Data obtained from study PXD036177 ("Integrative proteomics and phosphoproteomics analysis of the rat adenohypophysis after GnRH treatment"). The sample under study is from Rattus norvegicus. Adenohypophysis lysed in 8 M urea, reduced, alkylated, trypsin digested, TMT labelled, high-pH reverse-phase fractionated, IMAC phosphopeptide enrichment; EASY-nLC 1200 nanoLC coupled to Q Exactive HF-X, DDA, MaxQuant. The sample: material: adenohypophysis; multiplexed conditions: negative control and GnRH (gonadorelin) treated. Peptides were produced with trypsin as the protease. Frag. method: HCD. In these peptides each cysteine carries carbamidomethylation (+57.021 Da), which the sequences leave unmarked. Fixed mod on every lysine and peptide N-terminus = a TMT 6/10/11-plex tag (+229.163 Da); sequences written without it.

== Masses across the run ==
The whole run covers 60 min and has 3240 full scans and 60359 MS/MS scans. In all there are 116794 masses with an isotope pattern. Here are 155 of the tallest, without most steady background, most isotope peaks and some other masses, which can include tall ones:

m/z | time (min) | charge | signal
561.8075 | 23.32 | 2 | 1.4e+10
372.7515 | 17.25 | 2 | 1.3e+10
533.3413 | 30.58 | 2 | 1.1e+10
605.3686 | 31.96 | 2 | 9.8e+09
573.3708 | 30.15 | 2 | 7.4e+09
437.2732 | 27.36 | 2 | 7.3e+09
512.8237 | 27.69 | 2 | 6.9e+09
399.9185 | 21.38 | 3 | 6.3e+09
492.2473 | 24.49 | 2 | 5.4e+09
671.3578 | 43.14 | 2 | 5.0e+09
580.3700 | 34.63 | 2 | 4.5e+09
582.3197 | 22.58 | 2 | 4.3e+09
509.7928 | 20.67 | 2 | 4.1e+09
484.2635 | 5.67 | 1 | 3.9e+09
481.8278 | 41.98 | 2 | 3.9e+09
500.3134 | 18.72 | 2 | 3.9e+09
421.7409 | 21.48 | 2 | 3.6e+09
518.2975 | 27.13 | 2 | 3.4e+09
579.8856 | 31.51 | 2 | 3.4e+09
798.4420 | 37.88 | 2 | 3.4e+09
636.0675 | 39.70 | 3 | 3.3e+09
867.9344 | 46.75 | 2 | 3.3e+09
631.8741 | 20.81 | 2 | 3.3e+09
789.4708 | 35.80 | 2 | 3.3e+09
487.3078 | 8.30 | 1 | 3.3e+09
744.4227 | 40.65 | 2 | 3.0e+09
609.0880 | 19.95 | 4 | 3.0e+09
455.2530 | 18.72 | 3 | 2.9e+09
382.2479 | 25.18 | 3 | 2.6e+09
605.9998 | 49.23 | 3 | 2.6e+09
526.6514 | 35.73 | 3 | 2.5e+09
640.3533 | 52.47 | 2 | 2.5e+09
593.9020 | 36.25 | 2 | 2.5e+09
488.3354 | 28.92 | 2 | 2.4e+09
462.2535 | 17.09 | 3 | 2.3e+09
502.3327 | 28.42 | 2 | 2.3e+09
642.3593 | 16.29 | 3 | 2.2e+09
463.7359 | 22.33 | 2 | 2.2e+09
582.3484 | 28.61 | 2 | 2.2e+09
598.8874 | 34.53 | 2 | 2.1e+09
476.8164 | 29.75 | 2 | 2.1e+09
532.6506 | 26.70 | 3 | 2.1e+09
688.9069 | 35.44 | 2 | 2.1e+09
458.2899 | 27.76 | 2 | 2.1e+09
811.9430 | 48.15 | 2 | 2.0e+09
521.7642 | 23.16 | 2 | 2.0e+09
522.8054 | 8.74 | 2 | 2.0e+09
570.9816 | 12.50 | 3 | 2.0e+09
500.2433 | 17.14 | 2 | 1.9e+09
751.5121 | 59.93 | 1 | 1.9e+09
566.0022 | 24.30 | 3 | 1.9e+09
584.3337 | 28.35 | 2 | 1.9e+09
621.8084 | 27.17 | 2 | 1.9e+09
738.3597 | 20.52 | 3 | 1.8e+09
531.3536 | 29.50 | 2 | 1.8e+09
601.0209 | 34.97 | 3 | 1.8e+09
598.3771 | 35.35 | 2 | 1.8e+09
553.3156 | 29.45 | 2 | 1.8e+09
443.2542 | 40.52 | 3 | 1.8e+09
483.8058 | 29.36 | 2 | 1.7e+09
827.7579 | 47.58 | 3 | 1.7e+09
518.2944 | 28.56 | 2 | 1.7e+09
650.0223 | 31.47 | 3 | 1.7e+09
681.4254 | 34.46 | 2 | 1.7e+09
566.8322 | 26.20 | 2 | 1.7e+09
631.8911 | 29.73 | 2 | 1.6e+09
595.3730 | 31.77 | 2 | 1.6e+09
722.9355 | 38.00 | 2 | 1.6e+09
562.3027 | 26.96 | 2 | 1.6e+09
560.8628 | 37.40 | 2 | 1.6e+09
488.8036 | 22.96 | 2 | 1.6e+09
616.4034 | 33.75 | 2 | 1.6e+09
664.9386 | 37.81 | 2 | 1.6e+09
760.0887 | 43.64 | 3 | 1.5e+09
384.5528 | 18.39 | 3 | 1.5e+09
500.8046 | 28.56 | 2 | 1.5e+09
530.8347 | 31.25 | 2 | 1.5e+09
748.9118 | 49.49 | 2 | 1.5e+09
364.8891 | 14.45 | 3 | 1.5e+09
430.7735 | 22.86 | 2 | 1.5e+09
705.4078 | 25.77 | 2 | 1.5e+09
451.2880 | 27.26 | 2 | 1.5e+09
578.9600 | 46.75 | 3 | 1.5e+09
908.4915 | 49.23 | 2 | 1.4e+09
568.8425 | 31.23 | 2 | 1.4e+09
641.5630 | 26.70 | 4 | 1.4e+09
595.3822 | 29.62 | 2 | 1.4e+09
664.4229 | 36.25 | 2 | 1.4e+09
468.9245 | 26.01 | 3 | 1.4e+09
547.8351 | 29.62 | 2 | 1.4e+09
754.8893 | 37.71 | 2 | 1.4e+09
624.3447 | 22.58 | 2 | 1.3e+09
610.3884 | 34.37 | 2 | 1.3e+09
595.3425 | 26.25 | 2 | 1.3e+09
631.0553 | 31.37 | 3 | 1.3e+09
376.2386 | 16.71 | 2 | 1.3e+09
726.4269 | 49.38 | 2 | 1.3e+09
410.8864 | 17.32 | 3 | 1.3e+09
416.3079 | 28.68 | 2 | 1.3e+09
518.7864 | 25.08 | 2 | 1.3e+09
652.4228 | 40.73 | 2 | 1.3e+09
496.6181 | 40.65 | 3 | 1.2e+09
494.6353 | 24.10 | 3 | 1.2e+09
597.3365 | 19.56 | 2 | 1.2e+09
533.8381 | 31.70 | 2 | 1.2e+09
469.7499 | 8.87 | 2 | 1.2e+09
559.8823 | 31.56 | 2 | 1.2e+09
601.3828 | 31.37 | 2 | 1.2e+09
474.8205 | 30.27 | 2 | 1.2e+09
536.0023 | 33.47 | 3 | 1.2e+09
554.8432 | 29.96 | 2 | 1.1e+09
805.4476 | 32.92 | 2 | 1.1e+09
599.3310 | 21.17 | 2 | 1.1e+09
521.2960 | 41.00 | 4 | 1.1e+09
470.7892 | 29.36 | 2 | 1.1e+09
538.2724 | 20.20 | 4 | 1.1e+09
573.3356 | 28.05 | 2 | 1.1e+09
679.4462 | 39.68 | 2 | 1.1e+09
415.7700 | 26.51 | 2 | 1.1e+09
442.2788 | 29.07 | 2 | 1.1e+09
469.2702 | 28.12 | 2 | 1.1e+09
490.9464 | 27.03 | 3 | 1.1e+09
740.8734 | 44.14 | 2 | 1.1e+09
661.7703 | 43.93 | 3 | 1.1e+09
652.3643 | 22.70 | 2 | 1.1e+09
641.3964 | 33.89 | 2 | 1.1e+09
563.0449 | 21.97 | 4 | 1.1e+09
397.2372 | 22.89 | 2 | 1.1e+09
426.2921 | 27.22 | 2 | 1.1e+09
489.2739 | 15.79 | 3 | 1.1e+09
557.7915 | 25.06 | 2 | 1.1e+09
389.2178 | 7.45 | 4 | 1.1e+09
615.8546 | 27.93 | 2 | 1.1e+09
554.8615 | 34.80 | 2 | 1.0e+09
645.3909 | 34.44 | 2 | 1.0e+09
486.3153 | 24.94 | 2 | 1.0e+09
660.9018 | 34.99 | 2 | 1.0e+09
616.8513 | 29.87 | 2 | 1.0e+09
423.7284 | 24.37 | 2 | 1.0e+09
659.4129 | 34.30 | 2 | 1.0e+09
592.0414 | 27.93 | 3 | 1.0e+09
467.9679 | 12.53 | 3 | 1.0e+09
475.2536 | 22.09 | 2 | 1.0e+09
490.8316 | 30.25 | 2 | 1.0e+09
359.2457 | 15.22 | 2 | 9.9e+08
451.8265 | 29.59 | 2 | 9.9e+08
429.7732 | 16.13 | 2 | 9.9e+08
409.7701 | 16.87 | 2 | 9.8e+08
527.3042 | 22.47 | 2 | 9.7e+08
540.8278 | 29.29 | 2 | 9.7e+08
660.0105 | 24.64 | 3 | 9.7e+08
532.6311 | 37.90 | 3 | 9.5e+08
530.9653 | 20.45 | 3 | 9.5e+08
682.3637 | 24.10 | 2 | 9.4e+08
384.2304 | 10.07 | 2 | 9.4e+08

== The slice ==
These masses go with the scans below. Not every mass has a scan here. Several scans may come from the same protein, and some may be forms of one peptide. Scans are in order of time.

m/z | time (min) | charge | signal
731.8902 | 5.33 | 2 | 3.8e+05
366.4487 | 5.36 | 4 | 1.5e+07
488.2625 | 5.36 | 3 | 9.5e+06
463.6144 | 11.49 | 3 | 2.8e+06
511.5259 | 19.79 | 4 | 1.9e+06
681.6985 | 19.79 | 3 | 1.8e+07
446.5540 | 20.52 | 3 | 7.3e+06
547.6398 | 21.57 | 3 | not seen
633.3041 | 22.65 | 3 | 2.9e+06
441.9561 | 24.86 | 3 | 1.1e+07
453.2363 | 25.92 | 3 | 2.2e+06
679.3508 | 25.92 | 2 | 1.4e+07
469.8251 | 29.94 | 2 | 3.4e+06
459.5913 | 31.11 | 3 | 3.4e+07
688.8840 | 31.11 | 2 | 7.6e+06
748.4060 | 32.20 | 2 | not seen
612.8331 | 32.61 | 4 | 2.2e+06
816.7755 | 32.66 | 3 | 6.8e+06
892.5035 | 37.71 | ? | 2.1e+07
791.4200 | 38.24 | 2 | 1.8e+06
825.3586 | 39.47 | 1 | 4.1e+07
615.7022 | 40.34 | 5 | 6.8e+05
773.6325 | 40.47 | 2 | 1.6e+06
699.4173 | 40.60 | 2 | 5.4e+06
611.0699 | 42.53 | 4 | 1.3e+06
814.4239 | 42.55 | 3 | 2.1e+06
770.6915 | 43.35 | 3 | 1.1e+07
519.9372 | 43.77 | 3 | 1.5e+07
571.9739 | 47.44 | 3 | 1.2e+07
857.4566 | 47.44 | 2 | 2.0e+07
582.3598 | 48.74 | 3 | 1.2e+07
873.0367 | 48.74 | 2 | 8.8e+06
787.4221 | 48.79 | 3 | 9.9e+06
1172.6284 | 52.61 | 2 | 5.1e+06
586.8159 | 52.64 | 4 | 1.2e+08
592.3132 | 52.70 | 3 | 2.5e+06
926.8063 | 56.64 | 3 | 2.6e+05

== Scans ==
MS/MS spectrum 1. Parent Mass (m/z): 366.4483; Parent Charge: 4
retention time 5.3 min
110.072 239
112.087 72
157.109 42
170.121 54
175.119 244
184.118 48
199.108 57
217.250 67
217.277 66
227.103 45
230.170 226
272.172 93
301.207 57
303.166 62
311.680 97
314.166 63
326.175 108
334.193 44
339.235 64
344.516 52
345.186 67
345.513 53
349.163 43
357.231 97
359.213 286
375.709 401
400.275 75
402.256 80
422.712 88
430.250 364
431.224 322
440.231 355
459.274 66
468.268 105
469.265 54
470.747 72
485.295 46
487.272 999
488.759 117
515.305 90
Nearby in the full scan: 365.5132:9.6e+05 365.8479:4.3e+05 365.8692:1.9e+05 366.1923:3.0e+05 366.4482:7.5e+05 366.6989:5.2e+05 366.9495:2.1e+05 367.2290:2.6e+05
ID: EAGPEGAHGRPR
Confidence in the match: confident
From: Taxilin alpha (Txlna, B2GV14)
What each peak is:
ion	m/z
immonium H	110.072
immonium R-NH3	112.087
y1-H2O	157.109
y1	175.119
internal-PE-CO	199.108
internal-PE	227.103
cleaved tag	230.170
y2	272.172
y5-NH3²⁺	303.166
y5²⁺	311.680
y9³⁺	326.175
b1	359.213
y7²⁺	375.709
a2	402.256
b2	430.250
y8-H2O²⁺	431.224
y8²⁺	440.231
a3	459.274
y4-NH3	468.268
b3-H2O	469.265
y4	485.295
b3	487.272
y9²⁺	488.759

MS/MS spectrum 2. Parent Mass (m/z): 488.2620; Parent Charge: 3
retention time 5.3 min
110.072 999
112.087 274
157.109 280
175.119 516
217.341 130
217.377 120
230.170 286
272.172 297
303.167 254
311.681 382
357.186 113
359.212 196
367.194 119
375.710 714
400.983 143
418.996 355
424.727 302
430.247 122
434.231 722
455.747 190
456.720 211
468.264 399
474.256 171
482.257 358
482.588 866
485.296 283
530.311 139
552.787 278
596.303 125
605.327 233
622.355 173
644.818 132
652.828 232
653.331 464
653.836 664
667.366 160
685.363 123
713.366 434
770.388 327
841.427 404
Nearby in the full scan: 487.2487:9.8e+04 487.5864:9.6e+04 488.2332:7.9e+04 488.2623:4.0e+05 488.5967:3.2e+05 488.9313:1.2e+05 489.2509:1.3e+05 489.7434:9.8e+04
The same neutral mass as scan 1, in a different charge state and at about the same time. The peaks in common include that scan's b1, b2, y1, y2, y4, y5²⁺ and y7²⁺.
ID: EAGPEGAHGRPR
Confidence in the match: confident
From: Taxilin alpha (Txlna, B2GV14)
What each peak is:
ion	m/z
immonium H	110.072
immonium R-NH3	112.087
y1-H2O	157.109
y1	175.119
cleaved tag	230.170
y2	272.172
y5-NH3²⁺	303.167
y5²⁺	311.681
b1	359.212
y7-NH3²⁺	367.194
y7²⁺	375.710
b2	430.247
y4-NH3	468.264
prec-H2O³⁺	482.257
prec-NH3³⁺	482.588
y4	485.296
y11²⁺	552.787
b10²⁺	596.303
y5-NH3	605.327
y5	622.355
b5	713.366
b6	770.388
b7	841.427

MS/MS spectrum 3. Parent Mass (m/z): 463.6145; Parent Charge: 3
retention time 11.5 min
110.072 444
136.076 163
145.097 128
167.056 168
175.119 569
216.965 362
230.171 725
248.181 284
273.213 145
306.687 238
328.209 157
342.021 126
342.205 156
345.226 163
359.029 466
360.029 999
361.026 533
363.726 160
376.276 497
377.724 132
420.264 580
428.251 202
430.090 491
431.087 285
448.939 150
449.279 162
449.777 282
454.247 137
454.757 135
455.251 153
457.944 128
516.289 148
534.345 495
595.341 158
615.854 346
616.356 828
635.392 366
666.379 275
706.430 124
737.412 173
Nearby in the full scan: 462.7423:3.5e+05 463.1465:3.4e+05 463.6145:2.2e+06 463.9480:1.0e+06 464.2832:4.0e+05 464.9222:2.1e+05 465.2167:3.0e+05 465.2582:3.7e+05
ID: RPEAATASK
Confidence in the match: confident
From: Taxilin alpha (Txlna, B2GV14)
What each peak is:
ion	m/z
cleaved tag	230.171
b3²⁺	306.687
b4²⁺	342.205
y1	376.276
b5²⁺	377.724
b6²⁺	428.251
b7-H2O²⁺	454.757
b7-NH3²⁺	455.251
y3	534.345
b3-NH3	595.341
y4	635.392
b4-NH3	666.379
y5	706.430
b5-NH3	737.412

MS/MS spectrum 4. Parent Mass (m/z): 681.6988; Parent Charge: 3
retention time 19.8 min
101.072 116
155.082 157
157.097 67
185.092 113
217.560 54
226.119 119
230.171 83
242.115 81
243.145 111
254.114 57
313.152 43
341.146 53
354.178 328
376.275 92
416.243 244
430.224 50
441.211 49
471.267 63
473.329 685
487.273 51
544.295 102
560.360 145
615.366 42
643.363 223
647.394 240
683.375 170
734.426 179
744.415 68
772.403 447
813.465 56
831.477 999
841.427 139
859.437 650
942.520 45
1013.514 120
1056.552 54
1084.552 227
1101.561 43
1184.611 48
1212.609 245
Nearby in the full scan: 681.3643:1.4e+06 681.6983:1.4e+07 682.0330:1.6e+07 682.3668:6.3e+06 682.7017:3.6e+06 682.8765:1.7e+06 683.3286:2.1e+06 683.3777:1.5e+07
ID: EQGVESPGAQPSSSPK
Confidence in the match: confident
From: Taxilin alpha (Txlna, B2GV14)
What each peak is:
ion	m/z
immonium Q	101.072
internal-PG	155.082
internal-GV	157.097
internal-SP	185.092
internal-QP	226.119
cleaved tag	230.171
internal-SPG	242.115
internal-QPS	313.152
internal-PGAQ	354.178
y1	376.275
y6²⁺	416.243
y7-H2O²⁺	471.267
y2	473.329
b2	487.273
b3	544.295
y3	560.360
a4	615.366
b4	643.363
y4	647.394
y5	734.426
a5	744.415
b5	772.403
y6-H2O	813.465
y6	831.477
b6-H2O	841.427
b6	859.437
y7-NH3	942.520
b8	1013.514
a9	1056.552
b9	1084.552
a10	1184.611
b10	1212.609

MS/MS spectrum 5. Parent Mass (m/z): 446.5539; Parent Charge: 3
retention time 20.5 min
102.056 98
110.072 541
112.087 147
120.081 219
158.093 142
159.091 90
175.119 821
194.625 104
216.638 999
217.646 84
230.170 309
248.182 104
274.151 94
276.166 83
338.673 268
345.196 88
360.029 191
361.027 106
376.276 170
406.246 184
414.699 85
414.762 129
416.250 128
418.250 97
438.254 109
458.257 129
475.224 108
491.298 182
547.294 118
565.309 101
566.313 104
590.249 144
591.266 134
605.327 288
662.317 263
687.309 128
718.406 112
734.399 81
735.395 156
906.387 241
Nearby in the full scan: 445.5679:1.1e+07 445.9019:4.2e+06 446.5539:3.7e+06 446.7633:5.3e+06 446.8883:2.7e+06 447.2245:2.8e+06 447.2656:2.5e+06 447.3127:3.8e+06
ID: WMDEDTRR
Confidence in the match: confident
From: Endothelin-converting enzyme 1 (Ece1, P42893)
What each peak is:
ion	m/z
immonium E	102.056
immonium R-NH3	112.087
y1-NH3	158.093
immonium W	159.091
y1	175.119
y3²⁺	216.638
cleaved tag	230.170
y4²⁺	274.151
y5²⁺	338.673
b1	416.250
b2	547.294
b3	662.317
b5	906.387

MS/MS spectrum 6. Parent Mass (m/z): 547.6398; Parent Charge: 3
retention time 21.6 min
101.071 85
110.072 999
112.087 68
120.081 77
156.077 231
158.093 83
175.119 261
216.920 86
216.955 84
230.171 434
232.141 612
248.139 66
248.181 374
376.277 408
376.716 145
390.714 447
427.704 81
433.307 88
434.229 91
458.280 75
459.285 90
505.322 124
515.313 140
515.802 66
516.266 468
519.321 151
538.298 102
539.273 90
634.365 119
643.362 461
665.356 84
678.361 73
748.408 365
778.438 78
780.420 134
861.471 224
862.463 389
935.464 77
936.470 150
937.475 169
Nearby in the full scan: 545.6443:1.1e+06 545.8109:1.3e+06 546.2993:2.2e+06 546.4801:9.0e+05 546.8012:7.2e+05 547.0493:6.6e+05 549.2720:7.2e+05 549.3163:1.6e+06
ID: NIGEHINEEK
Confidence in the match: confident
From: Ribonuclease L (2',5'-oligoisoadenylate synthetase-dependent) (Rnasel, A6ICV9)
What each peak is:
ion	m/z
immonium H	110.072
cleaved tag	230.171
y1	376.277
b5²⁺	390.714
y2	505.322
y3	634.365
b4	643.362
y4	748.408
b5	780.420

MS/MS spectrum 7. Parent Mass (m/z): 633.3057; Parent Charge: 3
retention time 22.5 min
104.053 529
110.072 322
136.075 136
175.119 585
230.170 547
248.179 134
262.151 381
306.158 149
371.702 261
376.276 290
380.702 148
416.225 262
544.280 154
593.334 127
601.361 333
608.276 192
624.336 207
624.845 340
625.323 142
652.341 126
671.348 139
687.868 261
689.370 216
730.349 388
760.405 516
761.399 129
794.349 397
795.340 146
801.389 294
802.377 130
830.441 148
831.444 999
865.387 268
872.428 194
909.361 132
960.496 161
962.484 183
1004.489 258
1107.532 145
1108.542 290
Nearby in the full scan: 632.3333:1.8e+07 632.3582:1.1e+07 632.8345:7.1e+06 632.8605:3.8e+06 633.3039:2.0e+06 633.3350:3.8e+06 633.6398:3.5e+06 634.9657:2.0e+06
ID: VSEGSAAMAAGESM(+15.99)AQR
Confidence in the match: confident
From: Oligoribonuclease, mitochondrial (Rexo2, Q5U1X1)
What each peak is:
ion	m/z
immonium M	104.053
y1	175.119
cleaved tag	230.170
b5	689.370
y7-CH4SO	730.349
b6	760.405
y7	794.349
y8-CH4SO	801.389
b7	831.444
y8	865.387
y9-CH4SO	872.428
b8	962.484

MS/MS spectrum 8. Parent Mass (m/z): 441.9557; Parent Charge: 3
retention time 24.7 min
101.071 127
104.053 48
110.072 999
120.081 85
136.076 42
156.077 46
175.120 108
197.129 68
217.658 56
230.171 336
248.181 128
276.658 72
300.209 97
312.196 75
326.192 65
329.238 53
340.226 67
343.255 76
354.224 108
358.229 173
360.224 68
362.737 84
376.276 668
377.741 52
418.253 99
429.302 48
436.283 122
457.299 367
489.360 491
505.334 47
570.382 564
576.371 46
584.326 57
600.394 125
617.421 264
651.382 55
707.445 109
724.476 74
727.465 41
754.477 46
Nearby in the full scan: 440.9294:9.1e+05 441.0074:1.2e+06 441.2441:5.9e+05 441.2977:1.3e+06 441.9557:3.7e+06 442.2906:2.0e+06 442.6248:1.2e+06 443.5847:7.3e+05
ID: QVLHQLK
Confidence in the match: confident
From: Centromere/kinetochore protein zw10 homolog (Zw10, Q4V8C2)
What each peak is:
ion	m/z
immonium Q	101.071
immonium H	110.072
cleaved tag	230.171
b4²⁺	354.224
b1	358.229
y1	376.276
y4²⁺	377.741
b5²⁺	418.253
a2	429.302
prec-NH3³⁺	436.283
b2	457.299
y2	489.360
b3	570.382
y3-NH3	600.394
y3	617.421
b4	707.445
y4	754.477

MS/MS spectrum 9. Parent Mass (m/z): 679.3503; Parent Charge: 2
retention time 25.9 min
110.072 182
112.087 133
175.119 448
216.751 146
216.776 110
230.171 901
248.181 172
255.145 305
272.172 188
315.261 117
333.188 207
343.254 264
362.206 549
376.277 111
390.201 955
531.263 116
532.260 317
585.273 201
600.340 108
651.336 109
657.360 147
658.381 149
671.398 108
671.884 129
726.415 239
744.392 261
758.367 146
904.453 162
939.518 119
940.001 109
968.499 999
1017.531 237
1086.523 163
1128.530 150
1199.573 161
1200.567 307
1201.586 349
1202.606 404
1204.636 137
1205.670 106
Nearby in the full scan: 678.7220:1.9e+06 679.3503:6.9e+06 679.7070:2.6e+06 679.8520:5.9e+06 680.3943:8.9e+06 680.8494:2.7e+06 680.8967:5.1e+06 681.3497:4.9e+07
ID: CPLGSPMNPR
Confidence in the match: confident
From: Endothelin-converting enzyme 1 (Ece1, P42893)
What each peak is:
ion	m/z
immonium R-NH3	112.087
y1	175.119
cleaved tag	230.171
y2-NH3	255.145
y2	272.172
a1	362.206
b1	390.201
b3	600.340
b4	657.360
b5	744.392
y7	758.367
y9	968.499
b8	1086.523

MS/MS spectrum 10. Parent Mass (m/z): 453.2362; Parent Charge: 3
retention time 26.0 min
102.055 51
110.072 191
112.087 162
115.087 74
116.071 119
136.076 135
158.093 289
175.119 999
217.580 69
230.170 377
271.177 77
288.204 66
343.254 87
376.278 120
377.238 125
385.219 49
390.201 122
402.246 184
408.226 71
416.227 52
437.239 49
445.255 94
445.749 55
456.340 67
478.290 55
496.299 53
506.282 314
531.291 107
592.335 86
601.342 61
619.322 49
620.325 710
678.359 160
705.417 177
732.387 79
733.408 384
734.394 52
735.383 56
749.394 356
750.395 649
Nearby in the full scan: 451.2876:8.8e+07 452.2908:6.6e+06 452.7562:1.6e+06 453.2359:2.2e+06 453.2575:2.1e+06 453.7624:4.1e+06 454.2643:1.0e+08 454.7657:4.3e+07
ID: CPLGSPMNPR
Confidence in the match: possible
From: Endothelin-converting enzyme 1 (Ece1, P42893), if the peptide is right
What each peak is:
ion	m/z
immonium R-NH3	112.087
y1-NH3	158.093
y1	175.119
cleaved tag	230.170
b1	390.201

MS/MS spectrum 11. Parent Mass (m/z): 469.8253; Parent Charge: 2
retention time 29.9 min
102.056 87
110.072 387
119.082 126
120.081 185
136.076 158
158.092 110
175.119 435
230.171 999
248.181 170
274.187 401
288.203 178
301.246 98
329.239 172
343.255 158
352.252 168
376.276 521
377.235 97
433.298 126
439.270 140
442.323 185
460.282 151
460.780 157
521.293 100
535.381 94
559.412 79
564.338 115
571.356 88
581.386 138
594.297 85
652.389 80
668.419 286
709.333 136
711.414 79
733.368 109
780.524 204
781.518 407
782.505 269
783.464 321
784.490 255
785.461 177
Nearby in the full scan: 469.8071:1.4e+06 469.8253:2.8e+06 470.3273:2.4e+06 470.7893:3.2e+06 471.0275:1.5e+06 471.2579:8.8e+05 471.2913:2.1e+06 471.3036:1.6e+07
ID: no confident match

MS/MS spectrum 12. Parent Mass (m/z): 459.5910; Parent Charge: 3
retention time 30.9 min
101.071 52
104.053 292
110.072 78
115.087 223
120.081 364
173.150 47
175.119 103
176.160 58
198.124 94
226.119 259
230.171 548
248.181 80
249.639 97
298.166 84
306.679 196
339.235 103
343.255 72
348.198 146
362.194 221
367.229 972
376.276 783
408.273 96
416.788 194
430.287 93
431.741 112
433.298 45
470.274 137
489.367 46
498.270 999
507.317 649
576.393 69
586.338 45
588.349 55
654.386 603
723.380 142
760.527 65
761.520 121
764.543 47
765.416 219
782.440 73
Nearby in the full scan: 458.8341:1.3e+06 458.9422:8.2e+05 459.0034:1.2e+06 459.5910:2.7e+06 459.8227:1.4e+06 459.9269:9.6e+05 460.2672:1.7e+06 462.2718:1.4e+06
ID: HMPQFMK
Confidence in the match: confident
From: Oligoribonuclease, mitochondrial (Rexo2, Q5U1X1)
What each peak is:
ion	m/z
immonium Q	101.071
immonium M	104.053
immonium H	110.072
immonium F	120.081
internal-PQ-CO	198.124
internal-PQ	226.119
cleaved tag	230.171
b2²⁺	249.639
b3²⁺	298.166
a1	339.235
b4²⁺	362.194
b1	367.229
y1	376.276
y5-NH3²⁺	431.741
a2	470.274
b2	498.270
y2	507.317
y3	654.386
b4	723.380
y4-NH3	765.416
y4	782.440

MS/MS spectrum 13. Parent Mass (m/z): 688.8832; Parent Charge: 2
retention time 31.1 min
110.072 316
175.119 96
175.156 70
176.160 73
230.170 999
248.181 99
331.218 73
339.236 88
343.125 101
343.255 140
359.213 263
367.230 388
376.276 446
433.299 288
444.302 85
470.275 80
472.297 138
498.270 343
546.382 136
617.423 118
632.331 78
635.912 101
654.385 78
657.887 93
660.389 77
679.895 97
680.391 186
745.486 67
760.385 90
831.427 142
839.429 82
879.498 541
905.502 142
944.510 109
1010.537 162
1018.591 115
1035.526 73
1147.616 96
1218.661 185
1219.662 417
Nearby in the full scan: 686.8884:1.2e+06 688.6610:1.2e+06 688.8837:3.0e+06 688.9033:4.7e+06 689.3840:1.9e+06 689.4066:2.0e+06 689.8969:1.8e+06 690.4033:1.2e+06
The same neutral mass as scan 12, in a different charge state and at about the same time. The peaks in common include scan 12's b1, b2, y1 and y3.
ID: HMPQFMK
Confidence in the match: probable
From: Oligoribonuclease, mitochondrial (Rexo2, Q5U1X1)
What each peak is:
ion	m/z
immonium H	110.072
cleaved tag	230.170
a1	339.236
b1	367.230
y1	376.276
a2	470.275
b2	498.270
y3	654.385
y5	879.498
y6	1010.537
Probably co-isolated: EICQAIGK, 2+, precursor 688.90. Ions: y2 433.299, b2 472.297, y3 546.382, y4 617.423, b3 632.331, b4 760.385, b5 831.427, y6 905.502, b6 944.510, y7 1018.591

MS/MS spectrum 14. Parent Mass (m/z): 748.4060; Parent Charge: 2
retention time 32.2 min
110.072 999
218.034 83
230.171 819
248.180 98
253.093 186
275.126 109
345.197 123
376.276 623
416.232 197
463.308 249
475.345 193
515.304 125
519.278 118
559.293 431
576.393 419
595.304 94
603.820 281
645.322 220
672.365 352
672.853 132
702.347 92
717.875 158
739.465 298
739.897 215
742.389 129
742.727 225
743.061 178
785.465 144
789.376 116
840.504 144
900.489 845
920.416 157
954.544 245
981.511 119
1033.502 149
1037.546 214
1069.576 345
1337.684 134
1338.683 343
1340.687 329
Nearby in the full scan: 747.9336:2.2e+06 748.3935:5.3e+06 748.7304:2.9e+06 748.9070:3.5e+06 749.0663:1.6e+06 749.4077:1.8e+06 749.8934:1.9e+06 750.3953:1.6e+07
ID: GEVCNMISK
Confidence in the match: confident
From: Centromere/kinetochore protein zw10 homolog (Zw10, Q4V8C2)
What each peak is:
ion	m/z
cleaved tag	230.171
y1	376.276
b2	416.232
y2	463.308
b3	515.304
y3	576.393
prec-NH3²⁺	739.897
b5	789.376
b6	920.416
y6	981.511
b7	1033.502

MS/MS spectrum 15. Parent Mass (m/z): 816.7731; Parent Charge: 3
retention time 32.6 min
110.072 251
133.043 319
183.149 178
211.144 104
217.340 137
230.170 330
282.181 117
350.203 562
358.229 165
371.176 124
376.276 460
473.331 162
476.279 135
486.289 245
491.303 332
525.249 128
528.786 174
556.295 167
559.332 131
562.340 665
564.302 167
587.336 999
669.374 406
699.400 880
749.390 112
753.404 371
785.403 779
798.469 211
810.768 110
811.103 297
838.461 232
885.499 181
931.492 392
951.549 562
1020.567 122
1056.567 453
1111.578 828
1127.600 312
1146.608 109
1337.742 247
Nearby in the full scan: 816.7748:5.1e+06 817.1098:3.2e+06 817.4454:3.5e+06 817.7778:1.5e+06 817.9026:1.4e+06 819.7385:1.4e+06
ID: QQTPPGLCPLAGNSVHADK
Confidence in the match: confident
From: Oligoribonuclease, mitochondrial (Rexo2, Q5U1X1)
What each peak is:
ion	m/z
immonium H	110.072
immonium C(cam)	133.043
internal-PL-CO	183.149
internal-PL	211.144
cleaved tag	230.170
internal-PLA	282.181
y4²⁺	350.203
b1	358.229
internal-LCP	371.176
y1	376.276
b2	486.289
y2	491.303
internal-PPGLC	525.249
y8²⁺	528.786
y3	562.340
y9²⁺	564.302
b3	587.336
y11²⁺	669.374
y4	699.400
y12²⁺	749.390
y5	798.469
prec-H2O³⁺	810.768
prec-NH3³⁺	811.103
b6	838.461
y6	885.499
y16²⁺	931.492
b7	951.549
y8	1056.567
b8	1111.578
y9	1127.600
y11	1337.742

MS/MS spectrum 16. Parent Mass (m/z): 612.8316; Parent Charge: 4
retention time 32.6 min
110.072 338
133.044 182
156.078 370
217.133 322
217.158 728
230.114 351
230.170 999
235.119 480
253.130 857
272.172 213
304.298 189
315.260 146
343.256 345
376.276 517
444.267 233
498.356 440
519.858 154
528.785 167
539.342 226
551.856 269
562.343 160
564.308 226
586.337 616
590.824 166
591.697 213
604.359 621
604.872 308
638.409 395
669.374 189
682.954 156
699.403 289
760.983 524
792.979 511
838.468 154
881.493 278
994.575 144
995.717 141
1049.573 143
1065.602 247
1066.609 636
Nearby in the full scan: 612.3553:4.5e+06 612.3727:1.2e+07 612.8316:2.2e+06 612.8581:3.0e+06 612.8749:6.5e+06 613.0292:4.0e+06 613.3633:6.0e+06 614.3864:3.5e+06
Same neutral mass as scan 15, at another charge and at about the same time. Recurring here: scan 15's b6, y1, y3, y4, y8²⁺, y9²⁺ and y11²⁺.
ID: QQTPPGLCPLAGNSVHADK
Confidence in the match: probable
From: Oligoribonuclease, mitochondrial (Rexo2, Q5U1X1)
What each peak is:
ion	m/z
immonium H	110.072
immonium C(cam)	133.044
cleaved tag	230.170
y1	376.276
y8²⁺	528.785
y3	562.343
y9²⁺	564.308
y11²⁺	669.374
y4	699.403
b6	838.468

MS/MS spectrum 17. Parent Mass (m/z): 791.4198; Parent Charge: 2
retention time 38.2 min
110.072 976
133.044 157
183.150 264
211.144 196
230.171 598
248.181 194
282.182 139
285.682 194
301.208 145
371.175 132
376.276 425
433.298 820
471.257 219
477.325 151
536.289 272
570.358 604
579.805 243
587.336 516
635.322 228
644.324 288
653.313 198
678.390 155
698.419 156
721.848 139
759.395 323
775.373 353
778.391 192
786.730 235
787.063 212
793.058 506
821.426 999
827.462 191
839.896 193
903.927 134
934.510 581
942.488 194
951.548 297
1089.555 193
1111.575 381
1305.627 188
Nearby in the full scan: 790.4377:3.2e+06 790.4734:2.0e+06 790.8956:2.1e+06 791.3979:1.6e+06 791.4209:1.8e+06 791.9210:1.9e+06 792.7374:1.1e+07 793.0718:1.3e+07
ID: QQTPPGLCPLAGN
Confidence in the match: unlikely
From: Oligoribonuclease, mitochondrial (Rexo2, Q5U1X1), if the peptide is right
What each peak is:
ion	m/z
immonium C(cam)	133.044
cleaved tag	230.171
internal-PLA	282.182
internal-LCP	371.175
y5	471.257
b3	587.336
b6-NH3	821.426
b7-NH3	934.510
b7	951.548
b8	1111.575

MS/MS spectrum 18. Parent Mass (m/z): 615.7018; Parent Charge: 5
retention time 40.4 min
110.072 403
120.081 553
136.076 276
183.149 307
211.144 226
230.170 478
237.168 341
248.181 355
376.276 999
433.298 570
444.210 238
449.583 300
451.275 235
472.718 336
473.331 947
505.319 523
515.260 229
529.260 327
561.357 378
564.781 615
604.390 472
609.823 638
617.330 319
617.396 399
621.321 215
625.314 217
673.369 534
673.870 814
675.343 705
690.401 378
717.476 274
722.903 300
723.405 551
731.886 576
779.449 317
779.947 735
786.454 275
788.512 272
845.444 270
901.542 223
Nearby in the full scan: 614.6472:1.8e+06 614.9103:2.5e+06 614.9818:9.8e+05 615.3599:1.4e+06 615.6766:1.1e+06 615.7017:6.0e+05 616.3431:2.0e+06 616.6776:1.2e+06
ID: DSAQKDDMIFEDCGSMPSEPK
Confidence in the match: probable
From: Sodium/potassium-transporting ATPase subunit beta-1 (Atp1b1, P07340)
What each peak is:
ion	m/z
immonium F	120.081
cleaved tag	230.170
y2²⁺	237.168
y1	376.276
y2	473.331
b7²⁺	609.823
b8²⁺	675.343
b9²⁺	731.886
y5	786.454

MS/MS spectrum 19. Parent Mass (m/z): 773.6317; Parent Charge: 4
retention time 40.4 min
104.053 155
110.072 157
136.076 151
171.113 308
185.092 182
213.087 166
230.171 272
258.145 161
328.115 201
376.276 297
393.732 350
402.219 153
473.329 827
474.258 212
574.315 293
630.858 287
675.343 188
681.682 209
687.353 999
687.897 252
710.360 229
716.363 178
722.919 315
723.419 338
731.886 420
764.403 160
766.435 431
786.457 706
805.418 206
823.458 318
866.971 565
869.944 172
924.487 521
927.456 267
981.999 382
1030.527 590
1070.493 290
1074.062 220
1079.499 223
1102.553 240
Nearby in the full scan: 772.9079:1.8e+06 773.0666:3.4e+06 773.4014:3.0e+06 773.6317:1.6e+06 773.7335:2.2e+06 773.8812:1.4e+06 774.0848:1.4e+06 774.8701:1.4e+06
ID: DSAQKDDMIFEDCGSM(+15.99)PSEPK at M+1
Confidence in the match: probable
From: Sodium/potassium-transporting ATPase subunit beta-1 (Atp1b1, P07340)
What each peak is:
ion	m/z
immonium M	104.053
cleaved tag	230.171
y1	376.276
y5²⁺	393.732
y2	473.329
b8²⁺	675.343
b9²⁺	731.886
y5	786.457
b10²⁺	805.418
b11²⁺	869.944
b12²⁺	927.456
b15-H2O²⁺	1070.493
b15²⁺	1079.499

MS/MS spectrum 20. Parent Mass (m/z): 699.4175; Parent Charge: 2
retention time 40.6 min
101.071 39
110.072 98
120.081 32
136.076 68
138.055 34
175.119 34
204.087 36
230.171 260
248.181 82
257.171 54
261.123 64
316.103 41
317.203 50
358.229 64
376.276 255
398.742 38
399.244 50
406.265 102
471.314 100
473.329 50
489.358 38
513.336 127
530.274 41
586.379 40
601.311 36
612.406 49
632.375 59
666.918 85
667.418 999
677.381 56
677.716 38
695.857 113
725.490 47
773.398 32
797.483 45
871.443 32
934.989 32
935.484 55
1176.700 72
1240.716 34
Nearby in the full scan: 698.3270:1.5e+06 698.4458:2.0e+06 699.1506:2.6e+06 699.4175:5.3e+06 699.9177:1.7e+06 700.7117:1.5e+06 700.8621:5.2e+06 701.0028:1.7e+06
ID: SFGQM(+15.99)LLK
Confidence in the match: probable
From: Centromere/kinetochore protein zw10 homolog (Zw10, Q4V8C2)
What each peak is:
ion	m/z
immonium Q	101.071
immonium F	120.081
cleaved tag	230.171
b1	317.203
y1	376.276
y2	489.358
prec-CH4SO²⁺	667.418

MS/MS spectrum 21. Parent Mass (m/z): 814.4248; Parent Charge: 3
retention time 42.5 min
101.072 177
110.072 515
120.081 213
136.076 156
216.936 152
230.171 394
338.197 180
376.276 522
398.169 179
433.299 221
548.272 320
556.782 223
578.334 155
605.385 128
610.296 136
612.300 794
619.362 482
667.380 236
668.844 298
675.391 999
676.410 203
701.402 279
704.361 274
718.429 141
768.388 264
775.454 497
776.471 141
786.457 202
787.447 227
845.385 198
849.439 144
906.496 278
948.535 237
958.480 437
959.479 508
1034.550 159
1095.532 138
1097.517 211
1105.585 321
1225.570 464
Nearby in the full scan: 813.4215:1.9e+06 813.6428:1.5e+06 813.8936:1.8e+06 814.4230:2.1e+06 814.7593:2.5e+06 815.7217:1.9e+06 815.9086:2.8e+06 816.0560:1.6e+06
ID: DSYYSIHQIAQMGVGEGK
Confidence in the match: confident
From: Cysteine protease ATG4B (Atg4b, A0A0G2QC33)
What each peak is:
ion	m/z
immonium Q	101.072
immonium H	110.072
immonium Y	136.076
cleaved tag	230.171
y1	376.276
y2	433.299
b7²⁺	548.272
b8²⁺	612.300
y4	619.362
b9²⁺	668.844
y5-NH3	701.402
b10²⁺	704.361
y5	718.429
b11²⁺	768.388
y6	775.454
b5	845.385
y7	906.496
b6	958.480
b6 M+1	959.479
y8	1034.550
b7	1095.532
y9	1105.585

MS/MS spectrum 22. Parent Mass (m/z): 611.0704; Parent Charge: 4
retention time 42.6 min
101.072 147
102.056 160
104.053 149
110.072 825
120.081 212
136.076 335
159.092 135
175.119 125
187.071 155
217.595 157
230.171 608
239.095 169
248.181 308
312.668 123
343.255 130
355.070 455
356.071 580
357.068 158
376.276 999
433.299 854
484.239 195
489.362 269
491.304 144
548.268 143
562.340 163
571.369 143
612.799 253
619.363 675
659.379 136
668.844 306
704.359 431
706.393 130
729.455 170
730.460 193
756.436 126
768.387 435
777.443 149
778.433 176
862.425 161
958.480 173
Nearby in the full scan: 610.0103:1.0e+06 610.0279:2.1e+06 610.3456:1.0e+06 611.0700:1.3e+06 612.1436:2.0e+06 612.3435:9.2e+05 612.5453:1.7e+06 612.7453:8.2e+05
Same neutral mass as scan 21, at another charge and at about the same time. Recurring here: that scan's b6, b7²⁺, b9²⁺, b10²⁺, b11²⁺, y1, y2 and y4.
ID: DSYYSIHQIAQMGVGEGK
Confidence in the match: confident
From: Cysteine protease ATG4B (Atg4b, A0A0G2QC33)
What each peak is:
ion	m/z
immonium Q	101.072
immonium E	102.056
immonium M	104.053
immonium H	110.072
immonium Y	136.076
internal-GE	187.071
cleaved tag	230.171
y1	376.276
y2	433.299
b7²⁺	548.268
y3	562.340
y4	619.363
b9²⁺	668.844
b10²⁺	704.359
b11²⁺	768.387
b13²⁺	862.425
b6	958.480

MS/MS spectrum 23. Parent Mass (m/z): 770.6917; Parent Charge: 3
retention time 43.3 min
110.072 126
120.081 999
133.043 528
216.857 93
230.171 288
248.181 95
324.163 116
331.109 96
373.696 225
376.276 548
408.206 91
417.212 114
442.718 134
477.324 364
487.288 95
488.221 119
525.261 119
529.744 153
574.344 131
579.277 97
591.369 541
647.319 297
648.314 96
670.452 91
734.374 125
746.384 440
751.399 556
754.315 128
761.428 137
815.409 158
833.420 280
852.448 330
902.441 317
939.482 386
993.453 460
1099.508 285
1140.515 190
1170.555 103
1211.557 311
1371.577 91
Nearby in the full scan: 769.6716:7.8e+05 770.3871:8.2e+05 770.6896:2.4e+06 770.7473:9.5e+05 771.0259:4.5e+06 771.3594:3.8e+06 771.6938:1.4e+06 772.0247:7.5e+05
ID: AWCVSCFACSTCNTK
Confidence in the match: confident
From: LIM and senescent cell antigen-like-containing domain protein (RGD1560732_predicted, A6K3T2)
What each peak is:
ion	m/z
immonium F	120.081
immonium C(cam)	133.043
cleaved tag	230.171
y1	376.276
y2	477.324
b2	487.288
y3-NH3	574.344
y3	591.369
b3	647.319
y4-NH3	734.374
b4	746.384
y4	751.399
b5-H2O	815.409
b5	833.420
y5	852.448
y6	939.482
b6	993.453
y7	1099.508
b7	1140.515
y8	1170.555
b8	1211.557
b9	1371.577

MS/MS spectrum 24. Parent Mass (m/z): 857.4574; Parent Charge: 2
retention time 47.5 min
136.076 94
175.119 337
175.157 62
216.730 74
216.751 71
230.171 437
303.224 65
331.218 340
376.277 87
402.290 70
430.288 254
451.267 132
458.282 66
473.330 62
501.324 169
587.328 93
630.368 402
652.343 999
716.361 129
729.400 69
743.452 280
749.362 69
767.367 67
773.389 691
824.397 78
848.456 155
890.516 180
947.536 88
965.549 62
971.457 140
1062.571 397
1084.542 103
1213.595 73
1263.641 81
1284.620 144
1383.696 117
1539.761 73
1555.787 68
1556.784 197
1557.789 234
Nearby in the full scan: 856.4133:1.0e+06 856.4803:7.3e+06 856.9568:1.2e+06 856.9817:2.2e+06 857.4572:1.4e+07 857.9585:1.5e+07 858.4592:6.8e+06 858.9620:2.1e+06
ID: TVAEIFGN(+0.98)SNYLR
Confidence in the match: probable
From: 26S proteasome non-ATPase regulatory subunit 5 (Psmd5, G3V8G2)
What each peak is:
ion	m/z
immonium Y	136.076
y1	175.119
cleaved tag	230.171
a1	303.224
b1	331.218
a2	402.290
b2	430.288
y3	451.267
a3	473.330
b3	501.324
b4	630.368
y5	652.343
b5	743.452
y6-H2O	749.362
y6	767.367
y7	824.397
prec-H2O²⁺	848.456
b6	890.516
b7	947.536
y8	971.457
b8	1062.571
y9	1084.542
y10	1213.595
b10	1263.641
y11	1284.620
y12	1383.696

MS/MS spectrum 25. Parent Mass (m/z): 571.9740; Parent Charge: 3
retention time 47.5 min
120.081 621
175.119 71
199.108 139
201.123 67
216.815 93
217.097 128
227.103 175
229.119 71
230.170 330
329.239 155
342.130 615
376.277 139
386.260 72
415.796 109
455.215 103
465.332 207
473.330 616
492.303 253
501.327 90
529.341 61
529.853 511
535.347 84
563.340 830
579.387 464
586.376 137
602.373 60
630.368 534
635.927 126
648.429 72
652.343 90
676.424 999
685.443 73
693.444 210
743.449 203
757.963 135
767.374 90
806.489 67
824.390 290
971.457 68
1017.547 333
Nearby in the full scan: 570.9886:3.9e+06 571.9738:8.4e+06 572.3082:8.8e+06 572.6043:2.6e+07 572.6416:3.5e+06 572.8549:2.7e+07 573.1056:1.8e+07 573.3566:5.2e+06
Same neutral mass as scan 24, at another charge and at about the same time. The peaks in common include scan 24's b3, b4, b5, y1, y5, y6, y7 and y8.
ID: TVAEIFGN(+0.98)SNYLR
Confidence in the match: probable
From: 26S proteasome non-ATPase regulatory subunit 5 (Psmd5, G3V8G2)
What each peak is:
ion	m/z
immonium F	120.081
y1	175.119
cleaved tag	230.170
a3	473.330
b3	501.327
a4	602.373
b4	630.368
y5	652.343
b5	743.449
y6	767.374
y7	824.390
y8	971.457

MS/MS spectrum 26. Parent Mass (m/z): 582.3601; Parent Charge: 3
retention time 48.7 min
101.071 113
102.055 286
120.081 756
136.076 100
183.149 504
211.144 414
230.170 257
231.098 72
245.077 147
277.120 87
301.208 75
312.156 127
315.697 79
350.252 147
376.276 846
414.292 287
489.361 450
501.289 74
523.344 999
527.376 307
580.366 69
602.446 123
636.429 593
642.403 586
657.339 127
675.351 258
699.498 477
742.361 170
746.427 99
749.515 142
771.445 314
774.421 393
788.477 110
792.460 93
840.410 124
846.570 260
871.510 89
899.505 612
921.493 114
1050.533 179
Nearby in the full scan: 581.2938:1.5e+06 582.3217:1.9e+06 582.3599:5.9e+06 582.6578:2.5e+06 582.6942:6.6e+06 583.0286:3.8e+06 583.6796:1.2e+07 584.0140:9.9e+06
ID: AIIDEQPLIFK
Confidence in the match: confident
From: LIM and senescent cell antigen-like-containing domain protein (RGD1560732_predicted, A6K3T2)
What each peak is:
ion	m/z
immonium Q	101.071
immonium E	102.055
immonium F	120.081
internal-PL-CO	183.149
internal-PL	211.144
cleaved tag	230.170
internal-DE	245.077
b1	301.208
y1	376.276
b2	414.292
y2	523.344
b3	527.376
y3	636.429
b4	642.403
y4	749.515
b5	771.445
y5	846.570
a6	871.510
b6	899.505

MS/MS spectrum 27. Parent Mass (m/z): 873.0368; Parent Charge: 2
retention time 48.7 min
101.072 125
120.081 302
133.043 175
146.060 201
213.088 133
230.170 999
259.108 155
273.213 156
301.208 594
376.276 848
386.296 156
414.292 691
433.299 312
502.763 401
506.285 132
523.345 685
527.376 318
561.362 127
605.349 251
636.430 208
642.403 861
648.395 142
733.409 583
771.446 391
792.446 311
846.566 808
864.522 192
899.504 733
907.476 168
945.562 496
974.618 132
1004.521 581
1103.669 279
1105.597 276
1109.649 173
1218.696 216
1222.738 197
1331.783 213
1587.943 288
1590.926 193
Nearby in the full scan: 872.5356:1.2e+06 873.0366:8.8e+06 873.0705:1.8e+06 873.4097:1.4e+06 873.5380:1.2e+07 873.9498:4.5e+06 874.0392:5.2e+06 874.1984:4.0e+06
Same neutral mass as scan 26, at another charge and at about the same time. The peaks in common include scan 26's b3, b4, b5, b6, y1, y2, y3 and y5.
ID: AIIDEQPLIFK
Confidence in the match: confident
From: LIM and senescent cell antigen-like-containing domain protein (RGD1560732_predicted, A6K3T2)
What each peak is:
ion	m/z
immonium Q	101.072
immonium F	120.081
cleaved tag	230.170
a1	273.213
b1	301.208
y1	376.276
a2	386.296
b2	414.292
y2	523.345
b3	527.376
y3	636.430
b4	642.403
b5	771.446
y5	846.566
prec-NH3²⁺	864.522
b6	899.504
y6	974.618
y7	1103.669
b8	1109.649
y8	1218.696
y9	1331.783

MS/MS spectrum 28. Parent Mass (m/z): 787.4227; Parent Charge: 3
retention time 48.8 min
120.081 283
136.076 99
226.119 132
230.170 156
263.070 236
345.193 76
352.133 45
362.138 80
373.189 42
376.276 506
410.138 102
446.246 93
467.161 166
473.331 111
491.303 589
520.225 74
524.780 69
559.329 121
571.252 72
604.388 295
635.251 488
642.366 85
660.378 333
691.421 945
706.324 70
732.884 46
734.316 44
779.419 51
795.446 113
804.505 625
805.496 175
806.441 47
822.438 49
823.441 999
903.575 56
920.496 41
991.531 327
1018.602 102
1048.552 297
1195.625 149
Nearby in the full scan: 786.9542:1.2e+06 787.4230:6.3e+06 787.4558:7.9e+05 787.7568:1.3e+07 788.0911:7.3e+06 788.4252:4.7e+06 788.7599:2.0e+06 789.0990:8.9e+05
ID: TDITYPAGFM(+15.99)DVISIDK
Confidence in the match: confident
From: Small ribosomal subunit protein eS4 (Rps4x, P62703)
What each peak is:
ion	m/z
immonium F	120.081
immonium Y	136.076
internal-PAG	226.119
cleaved tag	230.170
internal-M(+15.99)D	263.070
internal-GFM(+15.99)	352.133
internal-M(+15.99)DV	362.138
internal-PAGF	373.189
y1	376.276
internal-FM(+15.99)D	410.138
b2	446.246
internal-GFM(+15.99)D	467.161
y2	491.303
internal-PAGFM(+15.99)	520.225
b3	559.329
y3	604.388
internal-PAGFM(+15.99)D	635.251
b4-H2O	642.366
b4	660.378
y4	691.421
a5	795.446
y5	804.505
b5	823.441
y6	903.575
b6	920.496
b7	991.531
y7	1018.602
b8	1048.552
b9	1195.625

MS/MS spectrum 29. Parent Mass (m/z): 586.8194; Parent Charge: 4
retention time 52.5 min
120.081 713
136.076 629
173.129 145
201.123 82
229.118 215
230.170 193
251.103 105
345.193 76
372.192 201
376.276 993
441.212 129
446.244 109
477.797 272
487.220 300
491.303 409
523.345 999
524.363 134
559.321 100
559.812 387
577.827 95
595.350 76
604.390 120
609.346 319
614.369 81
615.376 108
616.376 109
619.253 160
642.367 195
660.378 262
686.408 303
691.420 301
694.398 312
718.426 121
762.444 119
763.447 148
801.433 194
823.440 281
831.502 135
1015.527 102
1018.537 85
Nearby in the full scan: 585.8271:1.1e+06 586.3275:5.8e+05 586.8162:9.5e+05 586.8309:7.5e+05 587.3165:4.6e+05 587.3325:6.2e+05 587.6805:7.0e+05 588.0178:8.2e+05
Against scan 28, this peptide measures about 16.00 Da lighter. Recurring here: that scan's b2, b4, b5, y1, y2, y3 and y4.
ID: TDITYPAGFMDVISIDK
Confidence in the match: confident
From: Small ribosomal subunit protein eS4 (Rps4x, P62703)
What each peak is:
ion	m/z
immonium F	120.081
immonium Y	136.076
internal-IS-CO	173.129
internal-IS	201.123
internal-DI	229.118
cleaved tag	230.170
y1	376.276
b2	446.244
y2	491.303
y3	604.390
internal-PAGFMD	619.253
b4-H2O	642.367
b4	660.378
y4	691.420
b5	823.440

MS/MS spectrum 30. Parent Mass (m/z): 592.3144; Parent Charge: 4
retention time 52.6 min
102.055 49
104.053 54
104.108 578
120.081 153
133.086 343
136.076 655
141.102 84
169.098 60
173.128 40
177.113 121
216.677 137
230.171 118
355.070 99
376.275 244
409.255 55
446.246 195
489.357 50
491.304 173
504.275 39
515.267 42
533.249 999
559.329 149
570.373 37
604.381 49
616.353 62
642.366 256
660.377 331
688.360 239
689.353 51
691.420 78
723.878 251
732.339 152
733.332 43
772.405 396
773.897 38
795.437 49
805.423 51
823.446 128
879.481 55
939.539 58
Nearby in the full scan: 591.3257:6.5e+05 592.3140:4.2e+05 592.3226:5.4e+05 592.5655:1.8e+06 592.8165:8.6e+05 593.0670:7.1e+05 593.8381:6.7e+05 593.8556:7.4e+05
Against scan 29, the neutral mass is about 21.98 Da heavier. Recurring here: scan 29's b2, b4, b5, y1, y2 and y4.
ID: TDITYPAGFMDVISIDK with a sodium ion in place of a proton (+21.982 Da); the site is not settled
Confidence in the match: probable
From: Small ribosomal subunit protein eS4 (Rps4x, P62703)
What each peak is:
ion	m/z
immonium M	104.053
immonium F	120.081
immonium Y	136.076
internal-PA-CO	141.102
internal-PA	169.098
cleaved tag	230.171
y1	376.275
b2	446.246
y2	491.304
b3	559.329
b4-H2O	642.366
b4	660.377
y10²⁺	688.360
y4	691.420
y11²⁺	723.878
y12²⁺	772.405
b5-H2O	805.423
b5	823.446

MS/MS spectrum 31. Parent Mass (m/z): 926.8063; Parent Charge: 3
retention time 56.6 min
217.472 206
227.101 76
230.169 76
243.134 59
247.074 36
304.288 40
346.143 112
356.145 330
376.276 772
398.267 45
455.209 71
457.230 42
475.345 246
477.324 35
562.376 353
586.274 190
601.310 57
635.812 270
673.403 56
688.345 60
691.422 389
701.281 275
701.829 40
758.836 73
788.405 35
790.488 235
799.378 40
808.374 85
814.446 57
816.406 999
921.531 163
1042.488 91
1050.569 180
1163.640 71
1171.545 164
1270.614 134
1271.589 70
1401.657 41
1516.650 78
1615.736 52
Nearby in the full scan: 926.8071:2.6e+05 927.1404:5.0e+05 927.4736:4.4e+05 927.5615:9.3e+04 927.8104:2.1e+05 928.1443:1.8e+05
ID: QQDSQPEEVMDVLEMVESVK
Confidence in the match: confident
From: Pinin (Pnn, D3ZAY8)
What each peak is:
ion	m/z
internal-PE	227.101
cleaved tag	230.169
internal-LE	243.134
internal-MD	247.074
internal-VMD	346.143
internal-PEE	356.145
y1	376.276
internal-DVLE	457.230
y2	475.345
y3	562.376
b3	601.310
y4-H2O	673.403
b4	688.345
y4	691.422
internal-PEEVMD	701.281
a5	788.405
y5	790.488
b5-NH3	799.378
b5	816.406
y6	921.531
b7	1042.488
y7	1050.569
y8	1163.640
b8	1171.545
b9	1270.614
b10	1401.657
b12	1615.736

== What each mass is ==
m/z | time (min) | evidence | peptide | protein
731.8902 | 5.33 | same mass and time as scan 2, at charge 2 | EAGPEGAHGRPR | Txlna
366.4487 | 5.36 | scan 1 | EAGPEGAHGRPR | Txlna
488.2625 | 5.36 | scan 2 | EAGPEGAHGRPR | Txlna
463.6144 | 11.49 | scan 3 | RPEAATASK | Txlna
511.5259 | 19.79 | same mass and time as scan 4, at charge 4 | EQGVESPGAQPSSSPK | Txlna
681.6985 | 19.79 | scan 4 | EQGVESPGAQPSSSPK | Txlna
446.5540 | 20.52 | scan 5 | WMDEDTRR | Ece1
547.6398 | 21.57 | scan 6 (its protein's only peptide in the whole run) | NIGEHINEEK | Rnasel (rests on one peptide)
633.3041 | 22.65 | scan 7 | VSEGSAAMAAGESM(+15.99)AQR | Rexo2
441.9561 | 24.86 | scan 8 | QVLHQLK | Zw10
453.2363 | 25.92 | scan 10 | CPLGSPMNPR (uncertain) | Ece1, if the peptide is right
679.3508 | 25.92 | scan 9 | CPLGSPMNPR | Ece1
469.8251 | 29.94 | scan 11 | unassigned | -
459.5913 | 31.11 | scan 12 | HMPQFMK | Rexo2
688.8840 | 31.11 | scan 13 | HMPQFMK | Rexo2
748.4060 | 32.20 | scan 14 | GEVCNMISK | Zw10
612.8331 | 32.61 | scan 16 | QQTPPGLCPLAGNSVHADK | Rexo2
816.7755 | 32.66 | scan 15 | QQTPPGLCPLAGNSVHADK | Rexo2
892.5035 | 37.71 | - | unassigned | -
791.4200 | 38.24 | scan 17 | QQTPPGLCPLAGN (only a guess) | Rexo2, if the peptide is right
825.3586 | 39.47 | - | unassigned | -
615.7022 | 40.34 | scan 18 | DSAQKDDMIFEDCGSMPSEPK | Atp1b1
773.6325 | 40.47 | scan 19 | DSAQKDDMIFEDCGSM(+15.99)PSEPK at M+1 | Atp1b1
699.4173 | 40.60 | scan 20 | SFGQM(+15.99)LLK | Zw10
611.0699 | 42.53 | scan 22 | DSYYSIHQIAQMGVGEGK | Atg4b
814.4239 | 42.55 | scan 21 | DSYYSIHQIAQMGVGEGK | Atg4b
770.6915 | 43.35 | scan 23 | AWCVSCFACSTCNTK | LIM and senescent cell antigen-like-containing domain protein (A6K3T2)
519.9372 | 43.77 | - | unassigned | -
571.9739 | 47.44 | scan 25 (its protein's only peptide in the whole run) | TVAEIFGN(+0.98)SNYLR | Psmd5 (rests on one peptide)
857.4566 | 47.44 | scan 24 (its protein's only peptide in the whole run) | TVAEIFGN(+0.98)SNYLR | Psmd5 (rests on one peptide)
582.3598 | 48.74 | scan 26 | AIIDEQPLIFK | LIM and senescent cell antigen-like-containing domain protein (A6K3T2)
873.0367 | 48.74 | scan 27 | AIIDEQPLIFK | LIM and senescent cell antigen-like-containing domain protein (A6K3T2)
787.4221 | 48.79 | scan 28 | TDITYPAGFM(+15.99)DVISIDK | Rps4x
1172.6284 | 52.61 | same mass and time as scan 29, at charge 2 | TDITYPAGFMDVISIDK | Rps4x
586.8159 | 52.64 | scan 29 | TDITYPAGFMDVISIDK | Rps4x
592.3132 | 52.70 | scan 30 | TDITYPAGFMDVISIDK, carrying a sodium ion in place of a proton (+21.982 Da) at an undetermined site | Rps4x
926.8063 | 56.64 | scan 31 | QQDSQPEEVMDVLEMVESVK | Pnn

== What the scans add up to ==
- Scans 1, 2, 3 and 4: 3 peptides of Taxilin alpha (Txlna, B2GV14). These scans cover residues 24-35 and 504-528 of its 557 residues.
- Scans 5 and 9: 2 peptides of Endothelin-converting enzyme 1 (Ece1, P42893). These scans cover residues 476-483 and 747-756 of its 762 residues. Scan 10 may belong here too.
- Scans 7, 12, 13, 15 and 16: 3 peptides of Oligoribonuclease, mitochondrial (Rexo2, Q5U1X1). These scans cover residues 26-42, 130-148 and 154-160 of its 237 residues. Scan 17 may belong here too.
- Scans 8, 14 and 20: 3 peptides of Centromere/kinetochore protein zw10 homolog (Zw10, Q4V8C2). These scans cover residues 36-44, 242-249 and 626-632 of its 777 residues.
- Scans 23, 26 and 27: 2 peptides of LIM and senescent cell antigen-like-containing domain protein (RGD1560732_predicted, A6K3T2). These scans cover residues 221-231 and 351-365 of its 415 residues.